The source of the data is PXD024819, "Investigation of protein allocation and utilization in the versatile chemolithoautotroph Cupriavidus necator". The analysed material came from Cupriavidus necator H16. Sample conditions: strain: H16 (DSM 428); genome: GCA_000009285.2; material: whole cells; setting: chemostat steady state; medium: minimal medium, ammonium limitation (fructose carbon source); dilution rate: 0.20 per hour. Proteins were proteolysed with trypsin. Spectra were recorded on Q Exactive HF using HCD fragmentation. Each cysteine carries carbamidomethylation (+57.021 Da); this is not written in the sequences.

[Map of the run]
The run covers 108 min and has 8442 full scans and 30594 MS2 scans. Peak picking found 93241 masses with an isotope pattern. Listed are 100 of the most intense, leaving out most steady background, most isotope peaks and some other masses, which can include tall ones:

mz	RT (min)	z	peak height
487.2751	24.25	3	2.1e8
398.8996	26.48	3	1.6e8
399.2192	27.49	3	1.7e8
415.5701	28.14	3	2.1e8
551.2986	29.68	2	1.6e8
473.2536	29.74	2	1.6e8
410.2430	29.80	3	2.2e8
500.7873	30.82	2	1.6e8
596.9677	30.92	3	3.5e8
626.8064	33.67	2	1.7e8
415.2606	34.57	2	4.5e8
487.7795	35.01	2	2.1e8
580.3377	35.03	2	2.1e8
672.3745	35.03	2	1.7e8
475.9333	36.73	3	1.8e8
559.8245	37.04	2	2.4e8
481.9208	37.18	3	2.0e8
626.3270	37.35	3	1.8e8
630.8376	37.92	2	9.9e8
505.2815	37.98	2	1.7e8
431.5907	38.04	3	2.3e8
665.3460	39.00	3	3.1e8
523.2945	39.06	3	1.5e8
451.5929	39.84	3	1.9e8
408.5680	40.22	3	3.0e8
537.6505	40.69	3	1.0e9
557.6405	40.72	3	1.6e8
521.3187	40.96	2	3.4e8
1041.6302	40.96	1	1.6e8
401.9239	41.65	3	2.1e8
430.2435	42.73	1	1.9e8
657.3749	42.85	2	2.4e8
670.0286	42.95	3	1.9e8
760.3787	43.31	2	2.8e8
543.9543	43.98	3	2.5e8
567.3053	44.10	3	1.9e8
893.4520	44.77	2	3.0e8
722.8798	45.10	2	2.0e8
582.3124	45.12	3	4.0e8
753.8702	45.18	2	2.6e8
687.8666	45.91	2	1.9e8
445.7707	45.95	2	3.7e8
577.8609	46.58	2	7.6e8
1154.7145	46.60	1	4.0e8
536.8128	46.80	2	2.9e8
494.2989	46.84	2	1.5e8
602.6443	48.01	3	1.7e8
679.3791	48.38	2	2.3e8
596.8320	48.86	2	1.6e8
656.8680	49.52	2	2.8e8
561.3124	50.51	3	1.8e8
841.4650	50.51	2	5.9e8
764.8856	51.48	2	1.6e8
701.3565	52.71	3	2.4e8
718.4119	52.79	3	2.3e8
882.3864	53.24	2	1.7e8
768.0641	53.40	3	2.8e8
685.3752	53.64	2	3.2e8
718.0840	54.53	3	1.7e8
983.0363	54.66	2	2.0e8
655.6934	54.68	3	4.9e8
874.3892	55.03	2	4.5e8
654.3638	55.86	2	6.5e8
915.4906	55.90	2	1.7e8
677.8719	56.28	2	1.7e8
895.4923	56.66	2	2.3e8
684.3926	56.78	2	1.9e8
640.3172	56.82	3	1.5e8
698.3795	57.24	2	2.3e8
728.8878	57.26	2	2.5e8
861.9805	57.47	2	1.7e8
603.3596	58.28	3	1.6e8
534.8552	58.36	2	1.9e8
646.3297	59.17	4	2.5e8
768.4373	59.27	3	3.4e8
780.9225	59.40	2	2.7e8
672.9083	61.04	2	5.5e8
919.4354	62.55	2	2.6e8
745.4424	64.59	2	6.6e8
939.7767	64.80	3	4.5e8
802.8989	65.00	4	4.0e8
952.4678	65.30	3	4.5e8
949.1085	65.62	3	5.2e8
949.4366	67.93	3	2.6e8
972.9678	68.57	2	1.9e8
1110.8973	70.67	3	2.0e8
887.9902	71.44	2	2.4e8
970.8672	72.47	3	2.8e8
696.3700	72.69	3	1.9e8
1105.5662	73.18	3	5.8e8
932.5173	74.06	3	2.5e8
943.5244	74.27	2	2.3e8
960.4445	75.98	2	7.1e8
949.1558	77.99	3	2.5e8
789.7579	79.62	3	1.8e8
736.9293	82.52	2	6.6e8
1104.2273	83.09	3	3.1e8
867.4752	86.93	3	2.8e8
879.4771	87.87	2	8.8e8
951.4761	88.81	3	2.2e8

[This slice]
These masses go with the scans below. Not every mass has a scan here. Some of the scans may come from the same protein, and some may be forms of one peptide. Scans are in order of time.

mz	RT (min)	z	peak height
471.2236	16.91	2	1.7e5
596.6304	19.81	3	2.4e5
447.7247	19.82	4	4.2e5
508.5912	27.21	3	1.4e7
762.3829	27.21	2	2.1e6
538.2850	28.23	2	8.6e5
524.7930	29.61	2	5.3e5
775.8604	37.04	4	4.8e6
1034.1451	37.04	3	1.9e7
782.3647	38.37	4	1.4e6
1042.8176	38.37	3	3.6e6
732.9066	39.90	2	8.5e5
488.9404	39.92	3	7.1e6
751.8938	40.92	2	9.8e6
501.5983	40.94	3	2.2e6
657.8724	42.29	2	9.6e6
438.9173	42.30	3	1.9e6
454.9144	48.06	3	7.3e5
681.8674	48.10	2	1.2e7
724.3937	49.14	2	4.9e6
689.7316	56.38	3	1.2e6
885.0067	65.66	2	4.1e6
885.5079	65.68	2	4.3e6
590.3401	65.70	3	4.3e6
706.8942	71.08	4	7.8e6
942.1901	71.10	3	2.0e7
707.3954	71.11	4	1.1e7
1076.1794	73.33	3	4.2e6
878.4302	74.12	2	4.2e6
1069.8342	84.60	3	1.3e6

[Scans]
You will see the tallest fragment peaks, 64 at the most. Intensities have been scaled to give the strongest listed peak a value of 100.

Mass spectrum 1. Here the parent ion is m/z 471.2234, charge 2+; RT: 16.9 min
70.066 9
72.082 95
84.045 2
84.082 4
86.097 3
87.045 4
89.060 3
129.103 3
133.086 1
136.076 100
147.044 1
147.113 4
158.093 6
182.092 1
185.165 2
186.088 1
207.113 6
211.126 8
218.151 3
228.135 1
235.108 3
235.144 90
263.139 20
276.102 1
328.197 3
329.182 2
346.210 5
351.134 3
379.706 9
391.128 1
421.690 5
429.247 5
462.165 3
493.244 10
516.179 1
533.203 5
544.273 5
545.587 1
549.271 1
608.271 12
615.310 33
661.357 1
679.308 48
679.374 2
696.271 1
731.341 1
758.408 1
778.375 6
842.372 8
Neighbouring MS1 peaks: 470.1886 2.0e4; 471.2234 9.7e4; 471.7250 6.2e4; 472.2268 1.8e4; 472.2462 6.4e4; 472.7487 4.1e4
Proposed sequence: VYADM(+15.99)QAK
Estimated probability: 0.99
Fragment matches: 147.113 y(1); 218.151 y(2); 346.210 y(3); 493.244 y(4); 608.271 y(5); 679.308 y(6); 842.372 y(7); 421.690 y(7)(2+); 263.139 b(2); 129.103 y(1)-H2O; 328.197 y(3)-H2O; 329.182 y(3)-NH3; 429.247 y(4)-CH4SO; 544.273 y(5)-CH4SO; 615.310 y(6)-CH4SO; 778.375 y(7)-CH4SO; 731.341 b(7)-CH4SO; 235.144 a(2); 207.113 YA-CO internal; 235.108 YA internal; 276.102 M(+15.99)Q internal; 391.128 DM(+15.99)Q internal; 462.165 ADM(+15.99)Q internal; 72.082 imm V; 84.045 imm Q-NH3; 84.082 imm K-NH3; 136.076 imm Y

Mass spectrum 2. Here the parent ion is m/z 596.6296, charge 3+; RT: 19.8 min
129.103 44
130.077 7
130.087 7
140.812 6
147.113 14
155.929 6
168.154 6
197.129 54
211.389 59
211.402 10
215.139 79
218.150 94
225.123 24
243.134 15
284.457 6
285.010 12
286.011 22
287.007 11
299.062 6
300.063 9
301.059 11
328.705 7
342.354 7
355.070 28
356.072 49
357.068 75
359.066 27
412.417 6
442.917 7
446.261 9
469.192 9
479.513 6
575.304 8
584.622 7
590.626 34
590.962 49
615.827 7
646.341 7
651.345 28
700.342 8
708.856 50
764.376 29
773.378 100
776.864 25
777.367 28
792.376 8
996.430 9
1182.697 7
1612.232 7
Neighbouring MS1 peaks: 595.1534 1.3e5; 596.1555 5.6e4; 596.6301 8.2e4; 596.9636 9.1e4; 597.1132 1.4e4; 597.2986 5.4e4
Proposed sequence: ELEDAARGGDKAEIDAK
Estimated probability: 0.99
Fragment matches: 147.113 y(1); 218.150 y(2); 446.261 y(4); 575.304 y(5); 646.341 y(6); 615.827 y(12)(2+); 651.345 y(13)(2+); 708.856 y(14)(2+); 773.378 y(15)(2+); 243.134 b(2); 129.103 y(1)-H2O; 130.087 y(1)-NH3; 700.342 y(14)-NH3(2+); 764.376 y(15)-H2O(2+); 225.123 b(2)-H2O; 469.192 b(4)-H2O; 996.430 b(10)-H2O; 776.864 b(15)-H2O(2+); 215.139 a(2); 590.626 precursor-H2O(3+); 590.962 precursor-H2O(3+) M+1; 777.367 b(15)-H2O(2+) M+1

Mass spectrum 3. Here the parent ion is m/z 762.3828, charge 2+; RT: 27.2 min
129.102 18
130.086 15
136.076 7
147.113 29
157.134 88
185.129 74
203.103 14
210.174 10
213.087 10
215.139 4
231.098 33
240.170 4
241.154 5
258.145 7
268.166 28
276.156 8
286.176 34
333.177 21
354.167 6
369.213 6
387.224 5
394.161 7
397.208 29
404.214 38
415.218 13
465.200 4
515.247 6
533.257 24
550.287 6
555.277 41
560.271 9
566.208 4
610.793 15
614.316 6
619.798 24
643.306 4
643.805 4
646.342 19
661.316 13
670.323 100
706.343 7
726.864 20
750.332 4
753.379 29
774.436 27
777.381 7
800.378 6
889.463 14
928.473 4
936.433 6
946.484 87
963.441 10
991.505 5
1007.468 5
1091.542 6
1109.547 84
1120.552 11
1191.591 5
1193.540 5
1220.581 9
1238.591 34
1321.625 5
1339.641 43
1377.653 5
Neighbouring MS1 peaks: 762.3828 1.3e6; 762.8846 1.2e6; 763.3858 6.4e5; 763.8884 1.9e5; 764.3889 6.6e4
Proposed sequence: ALTEYGDKLEAGEK
Estimated probability: 0.99
Fragment matches: 147.113 y(1); 276.156 y(2); 333.177 y(3); 404.214 y(4); 533.257 y(5); 646.342 y(6); 774.436 y(7); 889.463 y(8); 946.484 y(9); 1109.547 y(10); 555.277 y(10)(2+); 1238.591 y(11); 619.798 y(11)(2+); 1339.641 y(12); 670.323 y(12)(2+); 726.864 y(13)(2+); 185.129 b(2); 286.176 b(3); 415.218 b(4); 750.332 b(7); 991.505 b(9); 1120.552 b(10); 1191.591 b(11); 1377.653 b(13); 129.102 y(1)-H2O; 130.086 y(1)-NH3; 258.145 y(2)-H2O; 515.247 y(5)-H2O; 928.473 y(9)-H2O; 1091.542 y(10)-H2O; 1220.581 y(11)-H2O; 610.793 y(11)-H2O(2+); 1321.625 y(12)-H2O; 661.316 y(12)-H2O(2+); 268.166 b(3)-H2O; 397.208 b(4)-H2O; 560.271 b(5)-H2O; 157.134 a(2); 387.224 a(4); 753.379 precursor-H2O(2+); 203.103 TE-CO internal; 213.087 TE-H2O internal; 215.139 LT internal; 231.098 TE internal; 394.161 TEY internal; 136.076 imm Y

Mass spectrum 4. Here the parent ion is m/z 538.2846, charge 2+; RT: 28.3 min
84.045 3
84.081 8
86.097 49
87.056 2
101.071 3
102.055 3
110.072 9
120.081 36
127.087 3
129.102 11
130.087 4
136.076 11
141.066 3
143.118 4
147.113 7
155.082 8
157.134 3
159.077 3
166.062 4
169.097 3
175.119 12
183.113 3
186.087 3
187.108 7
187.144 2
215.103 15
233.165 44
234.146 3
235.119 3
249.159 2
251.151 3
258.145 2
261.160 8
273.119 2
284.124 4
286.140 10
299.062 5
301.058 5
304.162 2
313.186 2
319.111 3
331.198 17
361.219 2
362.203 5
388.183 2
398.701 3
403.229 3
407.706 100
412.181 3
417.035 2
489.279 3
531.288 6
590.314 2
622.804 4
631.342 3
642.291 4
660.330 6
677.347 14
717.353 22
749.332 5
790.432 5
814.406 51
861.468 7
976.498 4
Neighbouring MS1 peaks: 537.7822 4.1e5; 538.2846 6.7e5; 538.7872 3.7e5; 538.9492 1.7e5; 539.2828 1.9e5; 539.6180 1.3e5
Proposed sequence: VN(+0.98)ALSEVSQK
Estimated probability: 0.99
Fragment matches: 147.113 y(1); 362.203 y(3); 590.314 y(5); 677.347 y(6); 790.432 y(7); 861.468 y(8); 976.498 y(9); 215.103 b(2); 286.140 b(3); 129.102 y(1)-H2O; 130.087 y(1)-NH3; 187.108 a(2); 258.145 a(3); 84.045 imm E-H2O; 84.081 imm K-NH3; 86.097 imm L/I; 101.071 imm Q; 102.055 imm E

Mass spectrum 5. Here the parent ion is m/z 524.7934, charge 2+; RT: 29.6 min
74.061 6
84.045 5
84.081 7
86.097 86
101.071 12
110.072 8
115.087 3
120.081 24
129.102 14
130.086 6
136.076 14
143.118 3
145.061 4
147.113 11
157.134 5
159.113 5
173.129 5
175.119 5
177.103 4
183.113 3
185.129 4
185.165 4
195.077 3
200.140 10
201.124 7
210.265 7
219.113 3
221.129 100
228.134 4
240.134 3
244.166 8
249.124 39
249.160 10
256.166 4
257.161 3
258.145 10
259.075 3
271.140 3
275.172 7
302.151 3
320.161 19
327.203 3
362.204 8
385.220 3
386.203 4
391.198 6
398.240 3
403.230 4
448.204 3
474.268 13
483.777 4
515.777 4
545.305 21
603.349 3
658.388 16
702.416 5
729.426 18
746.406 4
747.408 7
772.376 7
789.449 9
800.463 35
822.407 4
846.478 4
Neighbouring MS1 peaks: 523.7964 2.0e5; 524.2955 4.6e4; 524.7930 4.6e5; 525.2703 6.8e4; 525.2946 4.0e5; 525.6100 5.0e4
Proposed sequence: TFAALAAQQK
Estimated probability: 0.99
Fragment matches: 147.113 y(1); 275.172 y(2); 403.230 y(3); 474.268 y(4); 545.305 y(5); 658.388 y(6); 729.426 y(7); 800.463 y(8); 249.124 b(2); 320.161 b(3); 391.198 b(4); 129.102 y(1)-H2O; 130.086 y(1)-NH3; 257.161 y(2)-H2O; 258.145 y(2)-NH3; 385.220 y(3)-H2O; 386.203 y(3)-NH3; 302.151 b(3)-H2O; 74.061 a(1); 221.129 a(2); 157.134 AL-CO internal; 185.129 AL internal; 219.113 FA internal; 256.166 AAL internal; 271.140 AAQ internal; 327.203 AALA internal; 84.045 imm Q-NH3; 84.081 imm K-NH3; 86.097 imm L/I; 101.071 imm Q; 120.081 imm F

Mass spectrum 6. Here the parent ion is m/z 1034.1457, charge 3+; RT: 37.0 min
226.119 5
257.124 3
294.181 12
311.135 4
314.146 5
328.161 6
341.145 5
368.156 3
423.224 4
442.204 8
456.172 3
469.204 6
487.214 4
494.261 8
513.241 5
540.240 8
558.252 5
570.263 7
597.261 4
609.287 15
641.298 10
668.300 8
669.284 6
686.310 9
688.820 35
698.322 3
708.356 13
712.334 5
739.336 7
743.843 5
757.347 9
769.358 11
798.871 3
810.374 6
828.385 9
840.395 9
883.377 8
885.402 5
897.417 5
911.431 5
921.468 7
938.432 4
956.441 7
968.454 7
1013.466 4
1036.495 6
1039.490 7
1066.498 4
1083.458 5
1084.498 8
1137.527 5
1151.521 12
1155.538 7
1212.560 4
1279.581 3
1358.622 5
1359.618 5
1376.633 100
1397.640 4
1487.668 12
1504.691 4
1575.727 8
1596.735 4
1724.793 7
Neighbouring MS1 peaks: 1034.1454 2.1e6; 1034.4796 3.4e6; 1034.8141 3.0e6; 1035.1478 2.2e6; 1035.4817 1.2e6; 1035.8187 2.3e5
Proposed sequence: AGEGATAGAAAGAGAAGGQQAQPQDDNVVDAEFK
Estimated probability: 0.99
Fragment matches: 294.181 y(2); 423.224 y(3); 494.261 y(4); 609.287 y(5); 708.356 y(6); 921.468 y(8); 1036.495 y(9); 1151.521 y(10); 1279.581 y(11); 1376.633 y(12); 688.820 y(12)(2+); 1504.691 y(13); 1575.727 y(14); 487.214 b(6); 558.252 b(7); 686.310 b(9); 757.347 b(10); 828.385 b(11); 885.402 b(12); 956.441 b(13); 1013.466 b(14); 1084.498 b(15); 1155.538 b(16); 1212.560 b(17); 1397.640 b(19); 1596.735 b(21); 1724.793 b(22); 1358.622 y(12)-H2O; 1359.618 y(12)-NH3; 1487.668 y(13)-NH3; 743.843 y(13)-H2O(2+); 368.156 b(5)-H2O; 469.204 b(6)-H2O; 540.240 b(7)-H2O; 597.261 b(8)-H2O; 668.300 b(9)-H2O; 739.336 b(10)-H2O; 810.374 b(11)-H2O; 938.432 b(13)-H2O; 1066.498 b(15)-H2O; 1137.527 b(16)-H2O; 226.119 QP internal; 257.124 QQ internal; 314.146 GQQ internal; 328.161 QQA internal; 341.145 PQD internal; 456.172 PQDD internal; 669.284 PQDDNV internal

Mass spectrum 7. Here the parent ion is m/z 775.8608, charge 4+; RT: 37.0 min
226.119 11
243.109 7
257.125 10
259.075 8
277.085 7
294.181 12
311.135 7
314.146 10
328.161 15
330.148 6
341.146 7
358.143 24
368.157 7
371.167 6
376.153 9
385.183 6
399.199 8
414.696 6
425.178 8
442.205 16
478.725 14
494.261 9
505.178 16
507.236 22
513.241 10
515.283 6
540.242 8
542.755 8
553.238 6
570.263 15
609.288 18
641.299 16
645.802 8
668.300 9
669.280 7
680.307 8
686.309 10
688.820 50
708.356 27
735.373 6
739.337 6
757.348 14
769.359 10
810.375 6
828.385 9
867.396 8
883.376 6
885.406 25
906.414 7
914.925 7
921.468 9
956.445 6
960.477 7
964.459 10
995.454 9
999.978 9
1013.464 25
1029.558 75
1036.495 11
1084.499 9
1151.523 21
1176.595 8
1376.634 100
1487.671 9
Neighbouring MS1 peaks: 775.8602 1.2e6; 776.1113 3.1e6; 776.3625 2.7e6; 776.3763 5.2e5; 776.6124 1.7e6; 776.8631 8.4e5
The same neutral mass as scan 6, at another charge and at about the same time. The peaks in common include that scan's y(4), y(5), y(6), y(8), y(9), y(10), y(12) and y(12)(2+).
Proposed sequence: AGEGATAGAAAGAGAAGGQQAQPQDDNVVDAEFK
Estimated probability: 0.90
Fragment matches: 294.181 y(2); 494.261 y(4); 609.288 y(5); 708.356 y(6); 921.468 y(8); 1036.495 y(9); 1151.523 y(10); 1376.634 y(12); 688.820 y(12)(2+); 686.309 b(9); 757.348 b(10); 828.385 b(11); 885.406 b(12); 956.445 b(13); 1013.464 b(14); 1084.499 b(15); 680.307 y(12)-NH3(2+); 1487.671 y(13)-NH3; 368.157 b(5)-H2O; 540.242 b(7)-H2O; 668.300 b(9)-H2O; 739.337 b(10)-H2O; 810.375 b(11)-H2O; 867.396 b(12)-H2O; 995.454 b(14)-H2O; 226.119 QP internal; 243.109 GGQ internal; 257.125 QQ internal; 314.146 GQQ internal; 328.161 QQA internal; 341.146 PQD internal; 371.167 GGQQ internal; 385.183 GQQA internal; 669.280 PQDDNV internal

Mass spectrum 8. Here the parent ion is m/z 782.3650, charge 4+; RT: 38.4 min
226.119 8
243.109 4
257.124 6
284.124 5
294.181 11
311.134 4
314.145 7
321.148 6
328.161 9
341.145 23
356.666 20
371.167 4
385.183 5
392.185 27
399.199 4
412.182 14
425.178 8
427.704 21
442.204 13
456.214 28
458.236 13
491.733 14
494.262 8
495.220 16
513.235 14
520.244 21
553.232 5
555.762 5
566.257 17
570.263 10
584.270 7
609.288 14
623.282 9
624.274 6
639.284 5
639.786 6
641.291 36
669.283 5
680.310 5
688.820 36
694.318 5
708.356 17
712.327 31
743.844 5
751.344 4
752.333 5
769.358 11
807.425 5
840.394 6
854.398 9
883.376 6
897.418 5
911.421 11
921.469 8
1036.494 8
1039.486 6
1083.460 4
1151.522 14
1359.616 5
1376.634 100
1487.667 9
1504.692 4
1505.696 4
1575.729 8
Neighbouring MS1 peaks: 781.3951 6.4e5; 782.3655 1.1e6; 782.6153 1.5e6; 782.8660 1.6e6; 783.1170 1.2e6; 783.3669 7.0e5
Relative to scan 6, the neutral mass is about 26.02 Da heavier. Shared peaks include that scan's y(6), y(8), y(9), y(10), y(12), y(12)(2+), y(13) and y(14). Moved by the same mass: that scan's b(6) to 513.235, b(7) to 584.270, b(9) to 712.327, b(11) to 854.398, b(12) to 911.421.
Proposed sequence: (+26.02)-AGEGATAGAAAGAGAAGGQQAQPQDDNVVDAEFK
Estimated probability: 0.90
Fragment matches: 294.181 y(2); 494.262 y(4); 609.288 y(5); 708.356 y(6); 807.425 y(7); 921.469 y(8); 1036.494 y(9); 1151.522 y(10); 1376.634 y(12); 688.820 y(12)(2+); 1504.692 y(13); 1575.729 y(14); 284.124 b(3); 341.145 b(4); 412.182 b(5); 513.235 b(6); 584.270 b(7); 641.291 b(8); 712.327 b(9); 854.398 b(11); 911.421 b(12); 1039.486 b(14); 1359.616 y(12)-NH3; 680.310 y(12)-NH3(2+); 1487.667 y(13)-NH3; 743.844 y(13)-H2O(2+); 495.220 b(6)-H2O; 566.257 b(7)-H2O; 623.282 b(8)-H2O; 694.318 b(9)-H2O; 226.119 QP internal; 243.109 GGQ internal; 257.124 QQ internal; 314.145 GQQ internal; 328.161 QQA internal; 371.167 GGQQ internal; 385.183 GQQA internal; 669.283 PQDDNV internal; 1505.696 y(13) M+1

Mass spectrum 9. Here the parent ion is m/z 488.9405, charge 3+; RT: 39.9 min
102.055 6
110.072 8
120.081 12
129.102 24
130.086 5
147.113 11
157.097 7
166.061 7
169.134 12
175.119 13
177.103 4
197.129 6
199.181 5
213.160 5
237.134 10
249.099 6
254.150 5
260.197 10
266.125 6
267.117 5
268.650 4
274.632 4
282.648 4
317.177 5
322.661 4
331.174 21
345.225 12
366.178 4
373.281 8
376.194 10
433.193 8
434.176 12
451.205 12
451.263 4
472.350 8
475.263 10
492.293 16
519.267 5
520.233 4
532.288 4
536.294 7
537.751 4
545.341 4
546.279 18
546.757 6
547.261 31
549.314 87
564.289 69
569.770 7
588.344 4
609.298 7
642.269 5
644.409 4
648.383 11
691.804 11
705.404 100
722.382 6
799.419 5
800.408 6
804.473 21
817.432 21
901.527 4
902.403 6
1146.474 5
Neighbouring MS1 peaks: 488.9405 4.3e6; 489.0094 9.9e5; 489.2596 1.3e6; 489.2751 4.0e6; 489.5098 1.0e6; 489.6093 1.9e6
Proposed sequence: QHANLPVGVGFGIR
Estimated probability: 0.99
Fragment matches: 175.119 y(1); 345.225 y(3); 492.293 y(4); 549.314 y(5); 648.383 y(6); 705.404 y(7); 804.473 y(8); 901.527 y(9); 451.263 y(9)(2+); 266.125 b(2); 451.205 b(4); 564.289 b(5); 282.648 b(5)(2+); 331.174 b(6)(2+); 817.432 b(8); 475.263 y(4)-NH3; 532.288 y(5)-NH3; 249.099 b(2)-NH3; 433.193 b(4)-H2O; 434.176 b(4)-NH3; 546.279 b(5)-H2O; 547.261 b(5)-NH3; 322.661 b(6)-NH3(2+); 799.419 b(8)-H2O; 800.408 b(8)-NH3; 536.294 a(5); 129.102 VG-CO internal; 157.097 VG internal; 169.134 PV-CO internal; 197.129 PV internal; 254.150 PVG internal; 110.072 imm H; 120.081 imm F

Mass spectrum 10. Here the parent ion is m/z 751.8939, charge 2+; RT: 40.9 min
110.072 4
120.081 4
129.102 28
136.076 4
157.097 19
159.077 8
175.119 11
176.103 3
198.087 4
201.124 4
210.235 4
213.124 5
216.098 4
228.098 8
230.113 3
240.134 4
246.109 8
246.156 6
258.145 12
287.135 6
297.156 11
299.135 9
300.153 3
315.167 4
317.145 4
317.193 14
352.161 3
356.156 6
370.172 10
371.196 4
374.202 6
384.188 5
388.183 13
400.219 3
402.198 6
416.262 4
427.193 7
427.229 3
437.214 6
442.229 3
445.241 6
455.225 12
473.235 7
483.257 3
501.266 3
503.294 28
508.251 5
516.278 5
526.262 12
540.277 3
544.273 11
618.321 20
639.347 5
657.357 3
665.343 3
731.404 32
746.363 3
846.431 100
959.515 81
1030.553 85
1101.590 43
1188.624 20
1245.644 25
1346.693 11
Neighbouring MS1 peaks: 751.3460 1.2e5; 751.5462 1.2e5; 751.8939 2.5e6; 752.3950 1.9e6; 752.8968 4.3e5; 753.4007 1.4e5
Proposed sequence: GVTGSAAIDLDSVAAR
Estimated probability: 0.99
Fragment matches: 175.119 y(1); 246.156 y(2); 317.193 y(3); 416.262 y(4); 503.294 y(5); 618.321 y(6); 731.404 y(7); 846.431 y(8); 959.515 y(9); 1030.553 y(10); 1101.590 y(11); 1188.624 y(12); 1245.644 y(13); 1346.693 y(14); 157.097 b(2); 258.145 b(3); 315.167 b(4); 402.198 b(5); 473.235 b(6); 544.273 b(7); 657.357 b(8); 240.134 b(3)-H2O; 297.156 b(4)-H2O; 384.188 b(5)-H2O; 455.225 b(6)-H2O; 526.262 b(7)-H2O; 639.347 b(8)-H2O; 129.102 a(2); 374.202 a(5); 445.241 a(6); 516.278 a(7); 159.077 TG internal; 198.087 GSA-H2O internal; 201.124 VT internal; 216.098 GSA internal; 228.098 TGS-H2O internal; 230.113 SAA internal; 246.109 TGS internal; 287.135 GSAA internal; 300.153 AID internal; 317.145 TGSA internal

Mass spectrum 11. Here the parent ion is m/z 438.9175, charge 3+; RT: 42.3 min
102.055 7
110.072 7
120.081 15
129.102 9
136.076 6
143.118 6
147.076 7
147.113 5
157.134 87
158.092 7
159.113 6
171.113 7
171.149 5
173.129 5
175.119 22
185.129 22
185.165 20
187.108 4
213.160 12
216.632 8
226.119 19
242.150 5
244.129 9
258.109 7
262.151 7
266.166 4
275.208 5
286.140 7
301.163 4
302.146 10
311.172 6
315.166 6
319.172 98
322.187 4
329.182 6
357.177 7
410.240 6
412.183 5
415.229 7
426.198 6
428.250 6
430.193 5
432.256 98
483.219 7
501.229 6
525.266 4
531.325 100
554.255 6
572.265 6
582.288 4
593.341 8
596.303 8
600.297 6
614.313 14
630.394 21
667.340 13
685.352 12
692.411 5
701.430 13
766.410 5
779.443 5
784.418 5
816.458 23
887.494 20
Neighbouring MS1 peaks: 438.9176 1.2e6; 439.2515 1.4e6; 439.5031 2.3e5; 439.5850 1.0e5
Proposed sequence: AIGSVADAVVIGSR
Estimated probability: 0.99
Fragment matches: 175.119 y(1); 262.151 y(2); 319.172 y(3); 432.256 y(4); 216.632 y(4)(2+); 531.325 y(5); 266.166 y(5)(2+); 630.394 y(6); 701.430 y(7); 816.458 y(8); 887.494 y(9); 185.129 b(2); 242.150 b(3); 329.182 b(4); 428.250 b(5); 614.313 b(7); 685.352 b(8); 784.418 b(9); 158.092 y(1)-NH3; 301.163 y(3)-H2O; 302.146 y(3)-NH3; 415.229 y(4)-NH3; 311.172 b(4)-H2O; 410.240 b(5)-H2O; 596.303 b(7)-H2O; 667.340 b(8)-H2O; 766.410 b(9)-H2O; 157.134 a(2); 143.118 IG-CO internal; 159.113 SV-CO internal; 171.113 IG internal; 185.165 VI-CO internal; 187.108 SV internal; 213.160 VI internal; 226.119 GSV-H2O internal; 244.129 GSV internal; 258.109 ADA internal; 286.140 VAD internal; 315.166 GSVA internal; 357.177 VADA internal

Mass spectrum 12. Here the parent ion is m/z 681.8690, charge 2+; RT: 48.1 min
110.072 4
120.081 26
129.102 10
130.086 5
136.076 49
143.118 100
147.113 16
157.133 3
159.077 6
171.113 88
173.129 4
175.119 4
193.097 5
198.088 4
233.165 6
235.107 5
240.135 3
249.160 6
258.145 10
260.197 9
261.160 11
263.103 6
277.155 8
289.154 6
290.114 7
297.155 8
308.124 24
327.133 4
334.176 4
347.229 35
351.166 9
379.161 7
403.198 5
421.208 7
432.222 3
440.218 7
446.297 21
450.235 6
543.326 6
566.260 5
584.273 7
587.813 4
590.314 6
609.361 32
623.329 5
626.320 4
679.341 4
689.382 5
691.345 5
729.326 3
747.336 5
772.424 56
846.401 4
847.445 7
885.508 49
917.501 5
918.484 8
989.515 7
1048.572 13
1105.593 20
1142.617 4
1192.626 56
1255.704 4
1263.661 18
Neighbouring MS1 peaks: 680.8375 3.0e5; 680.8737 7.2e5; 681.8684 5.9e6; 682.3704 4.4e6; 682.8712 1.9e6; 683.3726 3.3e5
Proposed sequence: VASGYLYYVSLK
Estimated probability: 0.99
Fragment matches: 147.113 y(1); 260.197 y(2); 347.229 y(3); 446.297 y(4); 609.361 y(5); 772.424 y(6); 885.508 y(7); 1048.572 y(8); 1105.593 y(9); 1192.626 y(10); 1263.661 y(11); 171.113 b(2); 258.145 b(3); 129.102 y(1)-H2O; 130.086 y(1)-NH3; 587.813 y(10)-H2O(2+); 623.329 y(11)-H2O(2+); 240.135 b(3)-H2O; 297.155 b(4)-H2O; 143.118 a(2); 159.077 AS internal; 249.160 YL-CO internal; 277.155 YL internal; 290.114 SGY-H2O internal; 308.124 SGY internal; 327.133 YY internal; 334.176 GYL internal; 379.161 ASGY internal; 421.208 SGYL internal; 440.218 YLY internal; 136.076 imm Y

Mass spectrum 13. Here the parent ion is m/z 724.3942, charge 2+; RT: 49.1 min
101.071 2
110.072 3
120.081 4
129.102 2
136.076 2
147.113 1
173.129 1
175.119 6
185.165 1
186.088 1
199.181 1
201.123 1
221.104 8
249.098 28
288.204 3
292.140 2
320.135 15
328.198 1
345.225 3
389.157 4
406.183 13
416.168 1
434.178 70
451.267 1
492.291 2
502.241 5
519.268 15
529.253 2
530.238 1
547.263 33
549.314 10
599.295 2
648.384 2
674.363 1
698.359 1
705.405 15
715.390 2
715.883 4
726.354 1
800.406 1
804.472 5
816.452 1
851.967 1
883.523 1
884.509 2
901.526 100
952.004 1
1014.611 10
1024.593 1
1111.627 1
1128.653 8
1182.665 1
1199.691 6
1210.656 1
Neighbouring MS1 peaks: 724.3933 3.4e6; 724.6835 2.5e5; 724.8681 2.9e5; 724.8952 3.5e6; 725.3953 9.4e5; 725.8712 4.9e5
Relative to scan 9, the neutral mass is about 17.03 Da lighter. Recurring here: scan 9's y(3), y(4), y(5), y(6), y(7), y(8), y(9) and y(9)(2+). Moved by the same mass: scan 9's b(2) to 249.098, b(4) to 434.178, b(5) to 547.263, b(8) to 800.406.
Proposed sequence: (-17.03)-QHANLPVGVGFGIR
Estimated probability: 0.99
Fragment matches: 175.119 y(1); 288.204 y(2); 345.225 y(3); 492.291 y(4); 549.314 y(5); 648.384 y(6); 705.405 y(7); 804.472 y(8); 901.526 y(9); 451.267 y(9)(2+); 1014.611 y(10); 1128.653 y(11); 1199.691 y(12); 249.098 b(2); 320.135 b(3); 434.178 b(4); 547.263 b(5); 800.406 b(8); 328.198 y(3)-NH3; 1111.627 y(11)-NH3; 1182.665 y(12)-NH3; 416.168 b(4)-H2O; 529.253 b(5)-H2O; 530.238 b(5)-NH3; 726.354 b(7)-NH3; 221.104 a(2); 292.140 a(3); 406.183 a(4); 519.268 a(5); 715.390 precursor-H2O(2+); 715.883 precursor-NH3(2+); 186.088 AN internal; 101.071 imm Q; 110.072 imm H; 120.081 imm F

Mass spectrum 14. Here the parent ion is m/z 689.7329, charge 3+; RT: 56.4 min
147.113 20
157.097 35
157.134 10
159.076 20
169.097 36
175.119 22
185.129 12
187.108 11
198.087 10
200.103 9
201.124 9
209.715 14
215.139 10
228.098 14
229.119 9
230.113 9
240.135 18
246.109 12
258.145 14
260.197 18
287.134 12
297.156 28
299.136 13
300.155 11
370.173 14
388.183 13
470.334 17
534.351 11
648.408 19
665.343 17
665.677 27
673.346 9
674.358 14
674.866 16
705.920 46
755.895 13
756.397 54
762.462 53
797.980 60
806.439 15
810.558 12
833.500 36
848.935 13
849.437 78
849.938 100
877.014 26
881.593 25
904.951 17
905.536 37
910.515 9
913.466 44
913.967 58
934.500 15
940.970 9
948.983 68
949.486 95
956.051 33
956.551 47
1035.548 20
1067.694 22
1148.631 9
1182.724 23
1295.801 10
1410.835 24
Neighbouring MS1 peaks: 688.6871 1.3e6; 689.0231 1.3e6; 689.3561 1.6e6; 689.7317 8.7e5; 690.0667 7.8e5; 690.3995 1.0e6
Compared with scan 10, the neutral mass is about 564.40 Da heavier. Recurring here: scan 10's b(2) and b(3). Moved by the same mass: scan 10's y(2) to 810.558 (y(7) here), y(3) to 881.593 (y(8) here), y(5) to 1067.694 (y(10) here), y(6) to 1182.724 (y(11) here), y(7) to 1295.801 (y(12) here).
Proposed sequence: GVTGSAAIDLDSVAARLPLIK
Estimated probability: 0.99
Fragment matches: 147.113 y(1); 260.197 y(2); 470.334 y(4); 810.558 y(7); 881.593 y(8); 1067.694 y(10); 534.351 y(10)(2+); 1182.724 y(11); 1295.801 y(12); 648.408 y(12)(2+); 1410.835 y(13); 705.920 y(13)(2+); 762.462 y(14)(2+); 797.980 y(15)(2+); 833.500 y(16)(2+); 877.014 y(17)(2+); 956.051 y(19)(2+); 157.097 b(2); 258.145 b(3); 240.135 b(3)-H2O; 297.156 b(4)-H2O; 228.098 TGS-H2O internal; 230.113 SAA internal; 246.109 TGS internal; 287.134 GSAA internal; 300.155 AID internal; 956.551 y(19)(2+) M+1

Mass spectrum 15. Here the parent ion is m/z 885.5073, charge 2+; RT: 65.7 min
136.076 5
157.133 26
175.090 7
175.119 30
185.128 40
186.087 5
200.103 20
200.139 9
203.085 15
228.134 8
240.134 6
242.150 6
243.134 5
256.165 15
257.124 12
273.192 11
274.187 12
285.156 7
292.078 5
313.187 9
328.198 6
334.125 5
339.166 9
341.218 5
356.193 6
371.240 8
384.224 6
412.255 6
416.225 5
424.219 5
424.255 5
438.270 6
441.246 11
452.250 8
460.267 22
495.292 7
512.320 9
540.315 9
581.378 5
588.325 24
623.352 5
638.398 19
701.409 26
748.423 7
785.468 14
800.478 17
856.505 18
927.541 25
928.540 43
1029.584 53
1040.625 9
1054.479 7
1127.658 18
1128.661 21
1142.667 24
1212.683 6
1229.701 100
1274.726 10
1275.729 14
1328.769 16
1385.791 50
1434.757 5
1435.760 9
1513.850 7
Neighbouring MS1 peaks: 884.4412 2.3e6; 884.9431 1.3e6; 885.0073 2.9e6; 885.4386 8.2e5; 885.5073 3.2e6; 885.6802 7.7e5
Proposed sequence: ALAQGVSLTQVLQWVR isolated at M+1
Estimated probability: 0.99
Fragment matches: 175.119 y(1); 274.187 y(2); 460.267 y(3); 588.325 y(4); 701.409 y(5); 800.478 y(6); 928.540 y(7); 1029.584 y(8); 1142.667 y(9); 1229.701 y(10); 1328.769 y(11); 1385.791 y(12); 1513.850 y(13); 185.128 b(2); 256.165 b(3); 384.224 b(4); 441.246 b(5); 540.315 b(6); 1212.683 y(10)-NH3; 748.423 y(13)-H2O(2+); 424.219 b(5)-NH3; 157.133 a(2); 512.320 a(6); 186.087 QG internal; 200.103 AQ internal; 200.139 QV-CO internal; 228.134 QV internal; 242.150 LQ internal; 257.124 AQG internal; 285.156 QGV internal; 313.187 LAQ internal; 341.218 QVL internal; 356.193 AQGV internal

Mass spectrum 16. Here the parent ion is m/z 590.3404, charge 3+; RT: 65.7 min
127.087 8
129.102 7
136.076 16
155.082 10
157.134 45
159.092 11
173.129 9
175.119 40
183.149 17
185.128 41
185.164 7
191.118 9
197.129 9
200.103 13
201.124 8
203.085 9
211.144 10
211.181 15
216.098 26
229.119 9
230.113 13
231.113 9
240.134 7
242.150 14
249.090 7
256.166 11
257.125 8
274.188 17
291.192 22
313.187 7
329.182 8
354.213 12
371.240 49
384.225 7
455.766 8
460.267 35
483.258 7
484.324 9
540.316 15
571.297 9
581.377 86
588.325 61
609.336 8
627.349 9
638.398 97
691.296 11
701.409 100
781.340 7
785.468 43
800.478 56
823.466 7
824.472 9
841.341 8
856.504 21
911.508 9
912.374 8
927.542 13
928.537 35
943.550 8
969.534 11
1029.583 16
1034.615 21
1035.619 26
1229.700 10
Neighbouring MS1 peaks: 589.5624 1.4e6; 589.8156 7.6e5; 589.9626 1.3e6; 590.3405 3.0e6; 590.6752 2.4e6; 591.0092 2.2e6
Proposed sequence: ALAQGVSLTQVLQWVR
Estimated probability: 0.99
Fragment matches: 175.119 y(1); 274.188 y(2); 460.267 y(3); 588.325 y(4); 701.409 y(5); 800.478 y(6); 928.537 y(7); 1029.583 y(8); 1229.700 y(10); 185.128 b(2); 256.166 b(3); 384.225 b(4); 540.316 b(6); 627.349 b(7); 969.534 b(10); 571.297 y(4)-NH3; 911.508 y(7)-NH3; 609.336 b(7)-H2O; 823.466 b(9)-H2O; 157.134 a(2); 173.129 SL-CO internal; 200.103 AQ internal; 201.124 SL internal; 230.113 TQ internal; 242.150 LQ internal; 257.125 AQG internal; 313.187 LAQ internal; 329.182 TQV internal; 159.092 imm W

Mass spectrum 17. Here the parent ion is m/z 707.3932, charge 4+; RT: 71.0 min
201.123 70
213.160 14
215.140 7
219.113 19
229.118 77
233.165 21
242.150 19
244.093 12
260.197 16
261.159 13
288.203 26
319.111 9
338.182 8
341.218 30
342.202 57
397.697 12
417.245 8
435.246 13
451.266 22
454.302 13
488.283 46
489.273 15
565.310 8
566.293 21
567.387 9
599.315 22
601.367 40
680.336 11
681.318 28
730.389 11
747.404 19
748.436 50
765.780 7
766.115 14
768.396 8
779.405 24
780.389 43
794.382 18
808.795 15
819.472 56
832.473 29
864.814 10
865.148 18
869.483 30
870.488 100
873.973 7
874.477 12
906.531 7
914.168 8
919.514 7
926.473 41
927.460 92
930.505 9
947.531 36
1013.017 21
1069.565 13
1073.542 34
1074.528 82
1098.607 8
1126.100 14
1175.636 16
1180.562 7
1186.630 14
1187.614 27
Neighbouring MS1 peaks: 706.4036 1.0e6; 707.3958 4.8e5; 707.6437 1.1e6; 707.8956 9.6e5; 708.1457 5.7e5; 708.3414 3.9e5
Proposed sequence: LVQLLEDTPREQAVATLQAFIAEIR isolated at M+2
Estimated probability: 0.80
Other possibilities: LVQLLEDTPREQ(+0.98)AVATLQAFIAEIR isolated at M+1 (0.15)
Either deamidation, or the instrument picked a heavier isotope.
Fragment matches, assuming the first: 288.203 y(2); 417.245 y(3); 488.283 y(4); 601.367 y(5); 748.436 y(6); 819.472 y(7); 947.531 y(8); 213.160 b(2); 341.218 b(3); 454.302 b(4); 567.387 b(5); 747.404 b(13)(2+); 930.505 y(8)-NH3; 873.973 b(16)-H2O(2+); 242.150 AVA internal; 874.477 b(16)-H2O(2+) M+1

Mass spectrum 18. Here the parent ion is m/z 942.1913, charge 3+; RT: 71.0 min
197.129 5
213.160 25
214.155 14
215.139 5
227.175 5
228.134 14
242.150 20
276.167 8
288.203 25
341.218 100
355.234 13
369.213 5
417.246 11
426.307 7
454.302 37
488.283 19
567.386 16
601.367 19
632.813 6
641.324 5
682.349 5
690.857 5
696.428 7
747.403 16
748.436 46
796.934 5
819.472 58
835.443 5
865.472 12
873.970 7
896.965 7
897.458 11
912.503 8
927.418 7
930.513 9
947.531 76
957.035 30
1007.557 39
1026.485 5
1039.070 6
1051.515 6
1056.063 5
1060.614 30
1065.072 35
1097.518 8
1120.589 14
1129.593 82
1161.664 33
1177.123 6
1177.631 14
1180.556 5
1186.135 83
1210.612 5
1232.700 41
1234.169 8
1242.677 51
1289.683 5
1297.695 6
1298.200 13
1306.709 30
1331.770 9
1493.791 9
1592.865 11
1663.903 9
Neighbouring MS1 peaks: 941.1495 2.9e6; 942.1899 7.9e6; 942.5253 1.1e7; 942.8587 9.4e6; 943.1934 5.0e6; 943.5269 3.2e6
Proposed sequence: LVQLLEDTPREQAVATLQAFIAEIR
Estimated probability: 0.99
Fragment matches: 288.203 y(2); 417.246 y(3); 488.283 y(4); 601.367 y(5); 748.436 y(6); 819.472 y(7); 947.531 y(8); 1060.614 y(9); 1161.664 y(10); 1232.700 y(11); 1331.770 y(12); 957.035 y(17)(2+); 1007.557 y(18)(2+); 1065.072 y(19)(2+); 1129.593 y(20)(2+); 1186.135 y(21)(2+); 1242.677 y(22)(2+); 1306.709 y(23)(2+); 213.160 b(2); 341.218 b(3); 454.302 b(4); 567.386 b(5); 696.428 b(6); 912.503 b(8); 1493.791 b(13); 747.403 b(13)(2+); 1592.865 b(14); 796.934 b(14)(2+); 1663.903 b(15); 1039.070 b(19)(2+); 930.513 y(8)-NH3; 1056.063 y(19)-H2O(2+); 1120.589 y(20)-H2O(2+); 1177.123 y(21)-H2O(2+); 1177.631 y(21)-NH3(2+); 1234.169 y(22)-NH3(2+); 1297.695 y(23)-H2O(2+); 1298.200 y(23)-NH3(2+); 873.970 b(16)-H2O(2+); 426.307 a(4); 197.129 TL-H2O internal; 214.155 QL-CO internal; 215.139 TL internal; 227.175 LL internal; 228.134 VQ internal; 242.150 QL internal; 355.234 QLL internal

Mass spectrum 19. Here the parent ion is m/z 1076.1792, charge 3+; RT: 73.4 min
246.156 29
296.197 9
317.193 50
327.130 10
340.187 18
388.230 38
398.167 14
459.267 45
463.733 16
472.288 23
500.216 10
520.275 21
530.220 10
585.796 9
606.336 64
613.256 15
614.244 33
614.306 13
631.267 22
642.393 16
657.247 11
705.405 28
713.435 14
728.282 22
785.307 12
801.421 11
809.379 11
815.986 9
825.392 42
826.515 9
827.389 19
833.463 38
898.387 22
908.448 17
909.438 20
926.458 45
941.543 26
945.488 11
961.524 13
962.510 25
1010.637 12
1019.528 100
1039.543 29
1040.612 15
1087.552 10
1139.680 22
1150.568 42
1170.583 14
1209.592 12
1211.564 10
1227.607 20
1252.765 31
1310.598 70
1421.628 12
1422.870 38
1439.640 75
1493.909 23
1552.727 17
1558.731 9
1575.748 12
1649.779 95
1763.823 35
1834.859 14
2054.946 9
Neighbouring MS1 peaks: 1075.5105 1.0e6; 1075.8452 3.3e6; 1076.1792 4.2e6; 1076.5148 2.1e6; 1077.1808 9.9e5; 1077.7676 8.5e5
Proposed sequence: QTNADTPVVLMGYANPIECMGEQVFAAAAR isolated at M+2
Estimated probability: 0.99
Fragment matches: 246.156 y(2); 317.193 y(3); 388.230 y(4); 459.267 y(5); 606.336 y(6); 705.405 y(7); 833.463 y(8); 962.510 y(9); 1019.528 y(10); 1150.568 y(11); 1310.598 y(12); 1439.640 y(13); 1552.727 y(14); 1649.779 y(15); 825.392 y(15)(2+); 1763.823 y(16); 1834.859 y(17); 2054.946 y(19); 530.220 b(5); 631.267 b(6); 827.389 b(8); 926.458 b(9); 1039.543 b(10); 1170.583 b(11); 1227.607 b(12); 1575.748 b(15); 1421.628 y(13)-H2O; 327.130 b(3)-NH3; 398.167 b(4)-NH3; 613.256 b(6)-H2O; 614.244 b(6)-NH3; 809.379 b(8)-H2O; 908.448 b(9)-H2O; 909.438 b(9)-NH3; 1209.592 b(12)-H2O; 1558.731 b(15)-NH3; 296.197 PVV internal; 340.187 PIE internal; 500.216 PIEC internal

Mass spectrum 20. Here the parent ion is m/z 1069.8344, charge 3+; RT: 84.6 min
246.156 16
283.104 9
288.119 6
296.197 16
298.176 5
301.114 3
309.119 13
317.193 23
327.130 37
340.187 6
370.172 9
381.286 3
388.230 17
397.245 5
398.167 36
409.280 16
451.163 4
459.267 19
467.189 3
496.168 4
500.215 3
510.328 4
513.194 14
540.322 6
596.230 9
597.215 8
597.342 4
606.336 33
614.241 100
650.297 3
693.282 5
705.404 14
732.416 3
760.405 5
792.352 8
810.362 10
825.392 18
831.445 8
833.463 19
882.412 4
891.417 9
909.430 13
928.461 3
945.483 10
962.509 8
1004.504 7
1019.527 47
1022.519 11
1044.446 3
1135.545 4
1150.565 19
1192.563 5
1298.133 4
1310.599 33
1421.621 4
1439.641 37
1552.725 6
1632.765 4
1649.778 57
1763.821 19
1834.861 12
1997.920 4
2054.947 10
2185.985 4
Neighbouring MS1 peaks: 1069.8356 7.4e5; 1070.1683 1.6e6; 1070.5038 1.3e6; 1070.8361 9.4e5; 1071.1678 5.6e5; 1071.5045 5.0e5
Proposed sequence: (-17.03)-QTNADTPVVLMGYANPIECMGEQVFAAAAR
Estimated probability: 0.99
Fragment matches: 246.156 y(2); 317.193 y(3); 388.230 y(4); 459.267 y(5); 606.336 y(6); 705.404 y(7); 833.463 y(8); 962.509 y(9); 1019.527 y(10); 1150.565 y(11); 1310.599 y(12); 1439.641 y(13); 1552.725 y(14); 1649.778 y(15); 825.392 y(15)(2+); 1763.821 y(16); 882.412 y(16)(2+); 1834.861 y(17); 1997.920 y(18); 2054.947 y(19); 2185.985 y(20); 327.130 b(3); 398.167 b(4); 513.194 b(5); 614.241 b(6); 810.362 b(8); 909.430 b(9); 1022.519 b(10); 945.483 y(9)-NH3; 1421.621 y(13)-H2O; 1632.765 y(15)-NH3; 309.119 b(3)-H2O; 496.168 b(5)-NH3; 596.230 b(6)-H2O; 597.215 b(6)-NH3; 693.282 b(7)-H2O; 792.352 b(8)-H2O; 891.417 b(9)-H2O; 1004.504 b(10)-H2O; 1135.545 b(11)-H2O; 1192.563 b(12)-H2O; 370.172 a(4); 288.119 ADT internal; 296.197 PVV internal; 298.176 TPV internal; 301.114 NAD internal; 340.187 PIE internal; 397.245 TPVV internal; 409.280 PVVL internal; 500.215 PIEC internal; 540.322 PVVLM internal; 597.342 PVVLMG internal

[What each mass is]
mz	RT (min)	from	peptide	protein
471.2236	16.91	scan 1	VYADM(+15.99)QAK	dnaK
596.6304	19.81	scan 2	ELEDAARGGDKAEIDAK	dnaK
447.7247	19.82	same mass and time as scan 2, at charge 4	ELEDAARGGDKAEIDAK	dnaK
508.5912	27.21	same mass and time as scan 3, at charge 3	ALTEYGDKLEAGEK	dnaK
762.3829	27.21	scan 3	ALTEYGDKLEAGEK	dnaK
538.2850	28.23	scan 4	VN(+0.98)ALSEVSQK	dnaK
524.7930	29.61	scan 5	TFAALAAQQK	trpA
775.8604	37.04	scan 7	AGEGATAGAAAGAGAAGGQQAQPQDDNVVDAEFK	dnaK
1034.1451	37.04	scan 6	AGEGATAGAAAGAGAAGGQQAQPQDDNVVDAEFK	dnaK
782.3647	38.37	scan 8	(+26.02)-AGEGATAGAAAGAGAAGGQQAQPQDDNVVDAEFK	dnaK
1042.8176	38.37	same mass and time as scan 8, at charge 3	(+26.02)-AGEGATAGAAAGAGAAGGQQAQPQDDNVVDAEFK	dnaK
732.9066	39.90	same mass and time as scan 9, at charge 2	QHANLPVGVGFGIR	trpA
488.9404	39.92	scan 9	QHANLPVGVGFGIR	trpA
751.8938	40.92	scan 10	GVTGSAAIDLDSVAAR	trpA
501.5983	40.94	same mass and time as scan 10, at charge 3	GVTGSAAIDLDSVAAR	trpA
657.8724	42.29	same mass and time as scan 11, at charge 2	AIGSVADAVVIGSR	trpA
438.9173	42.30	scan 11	AIGSVADAVVIGSR	trpA
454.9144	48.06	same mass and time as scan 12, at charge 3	VASGYLYYVSLK	trpA
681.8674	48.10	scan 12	VASGYLYYVSLK	trpA
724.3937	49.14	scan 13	(-17.03)-QHANLPVGVGFGIR	trpA
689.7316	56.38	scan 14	GVTGSAAIDLDSVAARLPLIK	trpA
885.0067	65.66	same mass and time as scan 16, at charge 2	ALAQGVSLTQVLQWVR	trpA
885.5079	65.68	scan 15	ALAQGVSLTQVLQWVR isolated at M+1	trpA
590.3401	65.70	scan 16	ALAQGVSLTQVLQWVR	trpA
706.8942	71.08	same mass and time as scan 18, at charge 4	LVQLLEDTPREQAVATLQAFIAEIR	trpA
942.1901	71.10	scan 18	LVQLLEDTPREQAVATLQAFIAEIR	trpA
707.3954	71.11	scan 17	LVQLLEDTPREQAVATLQAFIAEIR isolated at M+2 (uncertain)	trpA
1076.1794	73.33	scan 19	QTNADTPVVLMGYANPIECMGEQVFAAAAR isolated at M+2	trpA
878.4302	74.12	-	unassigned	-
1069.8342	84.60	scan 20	(-17.03)-QTNADTPVVLMGYANPIECMGEQVFAAAAR	trpA

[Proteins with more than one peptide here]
- Scans 1, 2, 3, 4, 6, 7 and 8: 5 peptides of Chaperone protein DnaK (dnaK, Q0K757). These scans cover residues 550-563, 572-598 and 603-644 of its 650 residues.
- Scans 5, 9, 10, 11, 12, 13, 14, 15, 16, 17, 18, 19 and 20: 9 peptides of Tryptophan synthase alpha chain (trpA, Q0K8H7). These scans cover residues 7-16, 71-86, 90-119, 169-215 and 222-260 of its 265 residues.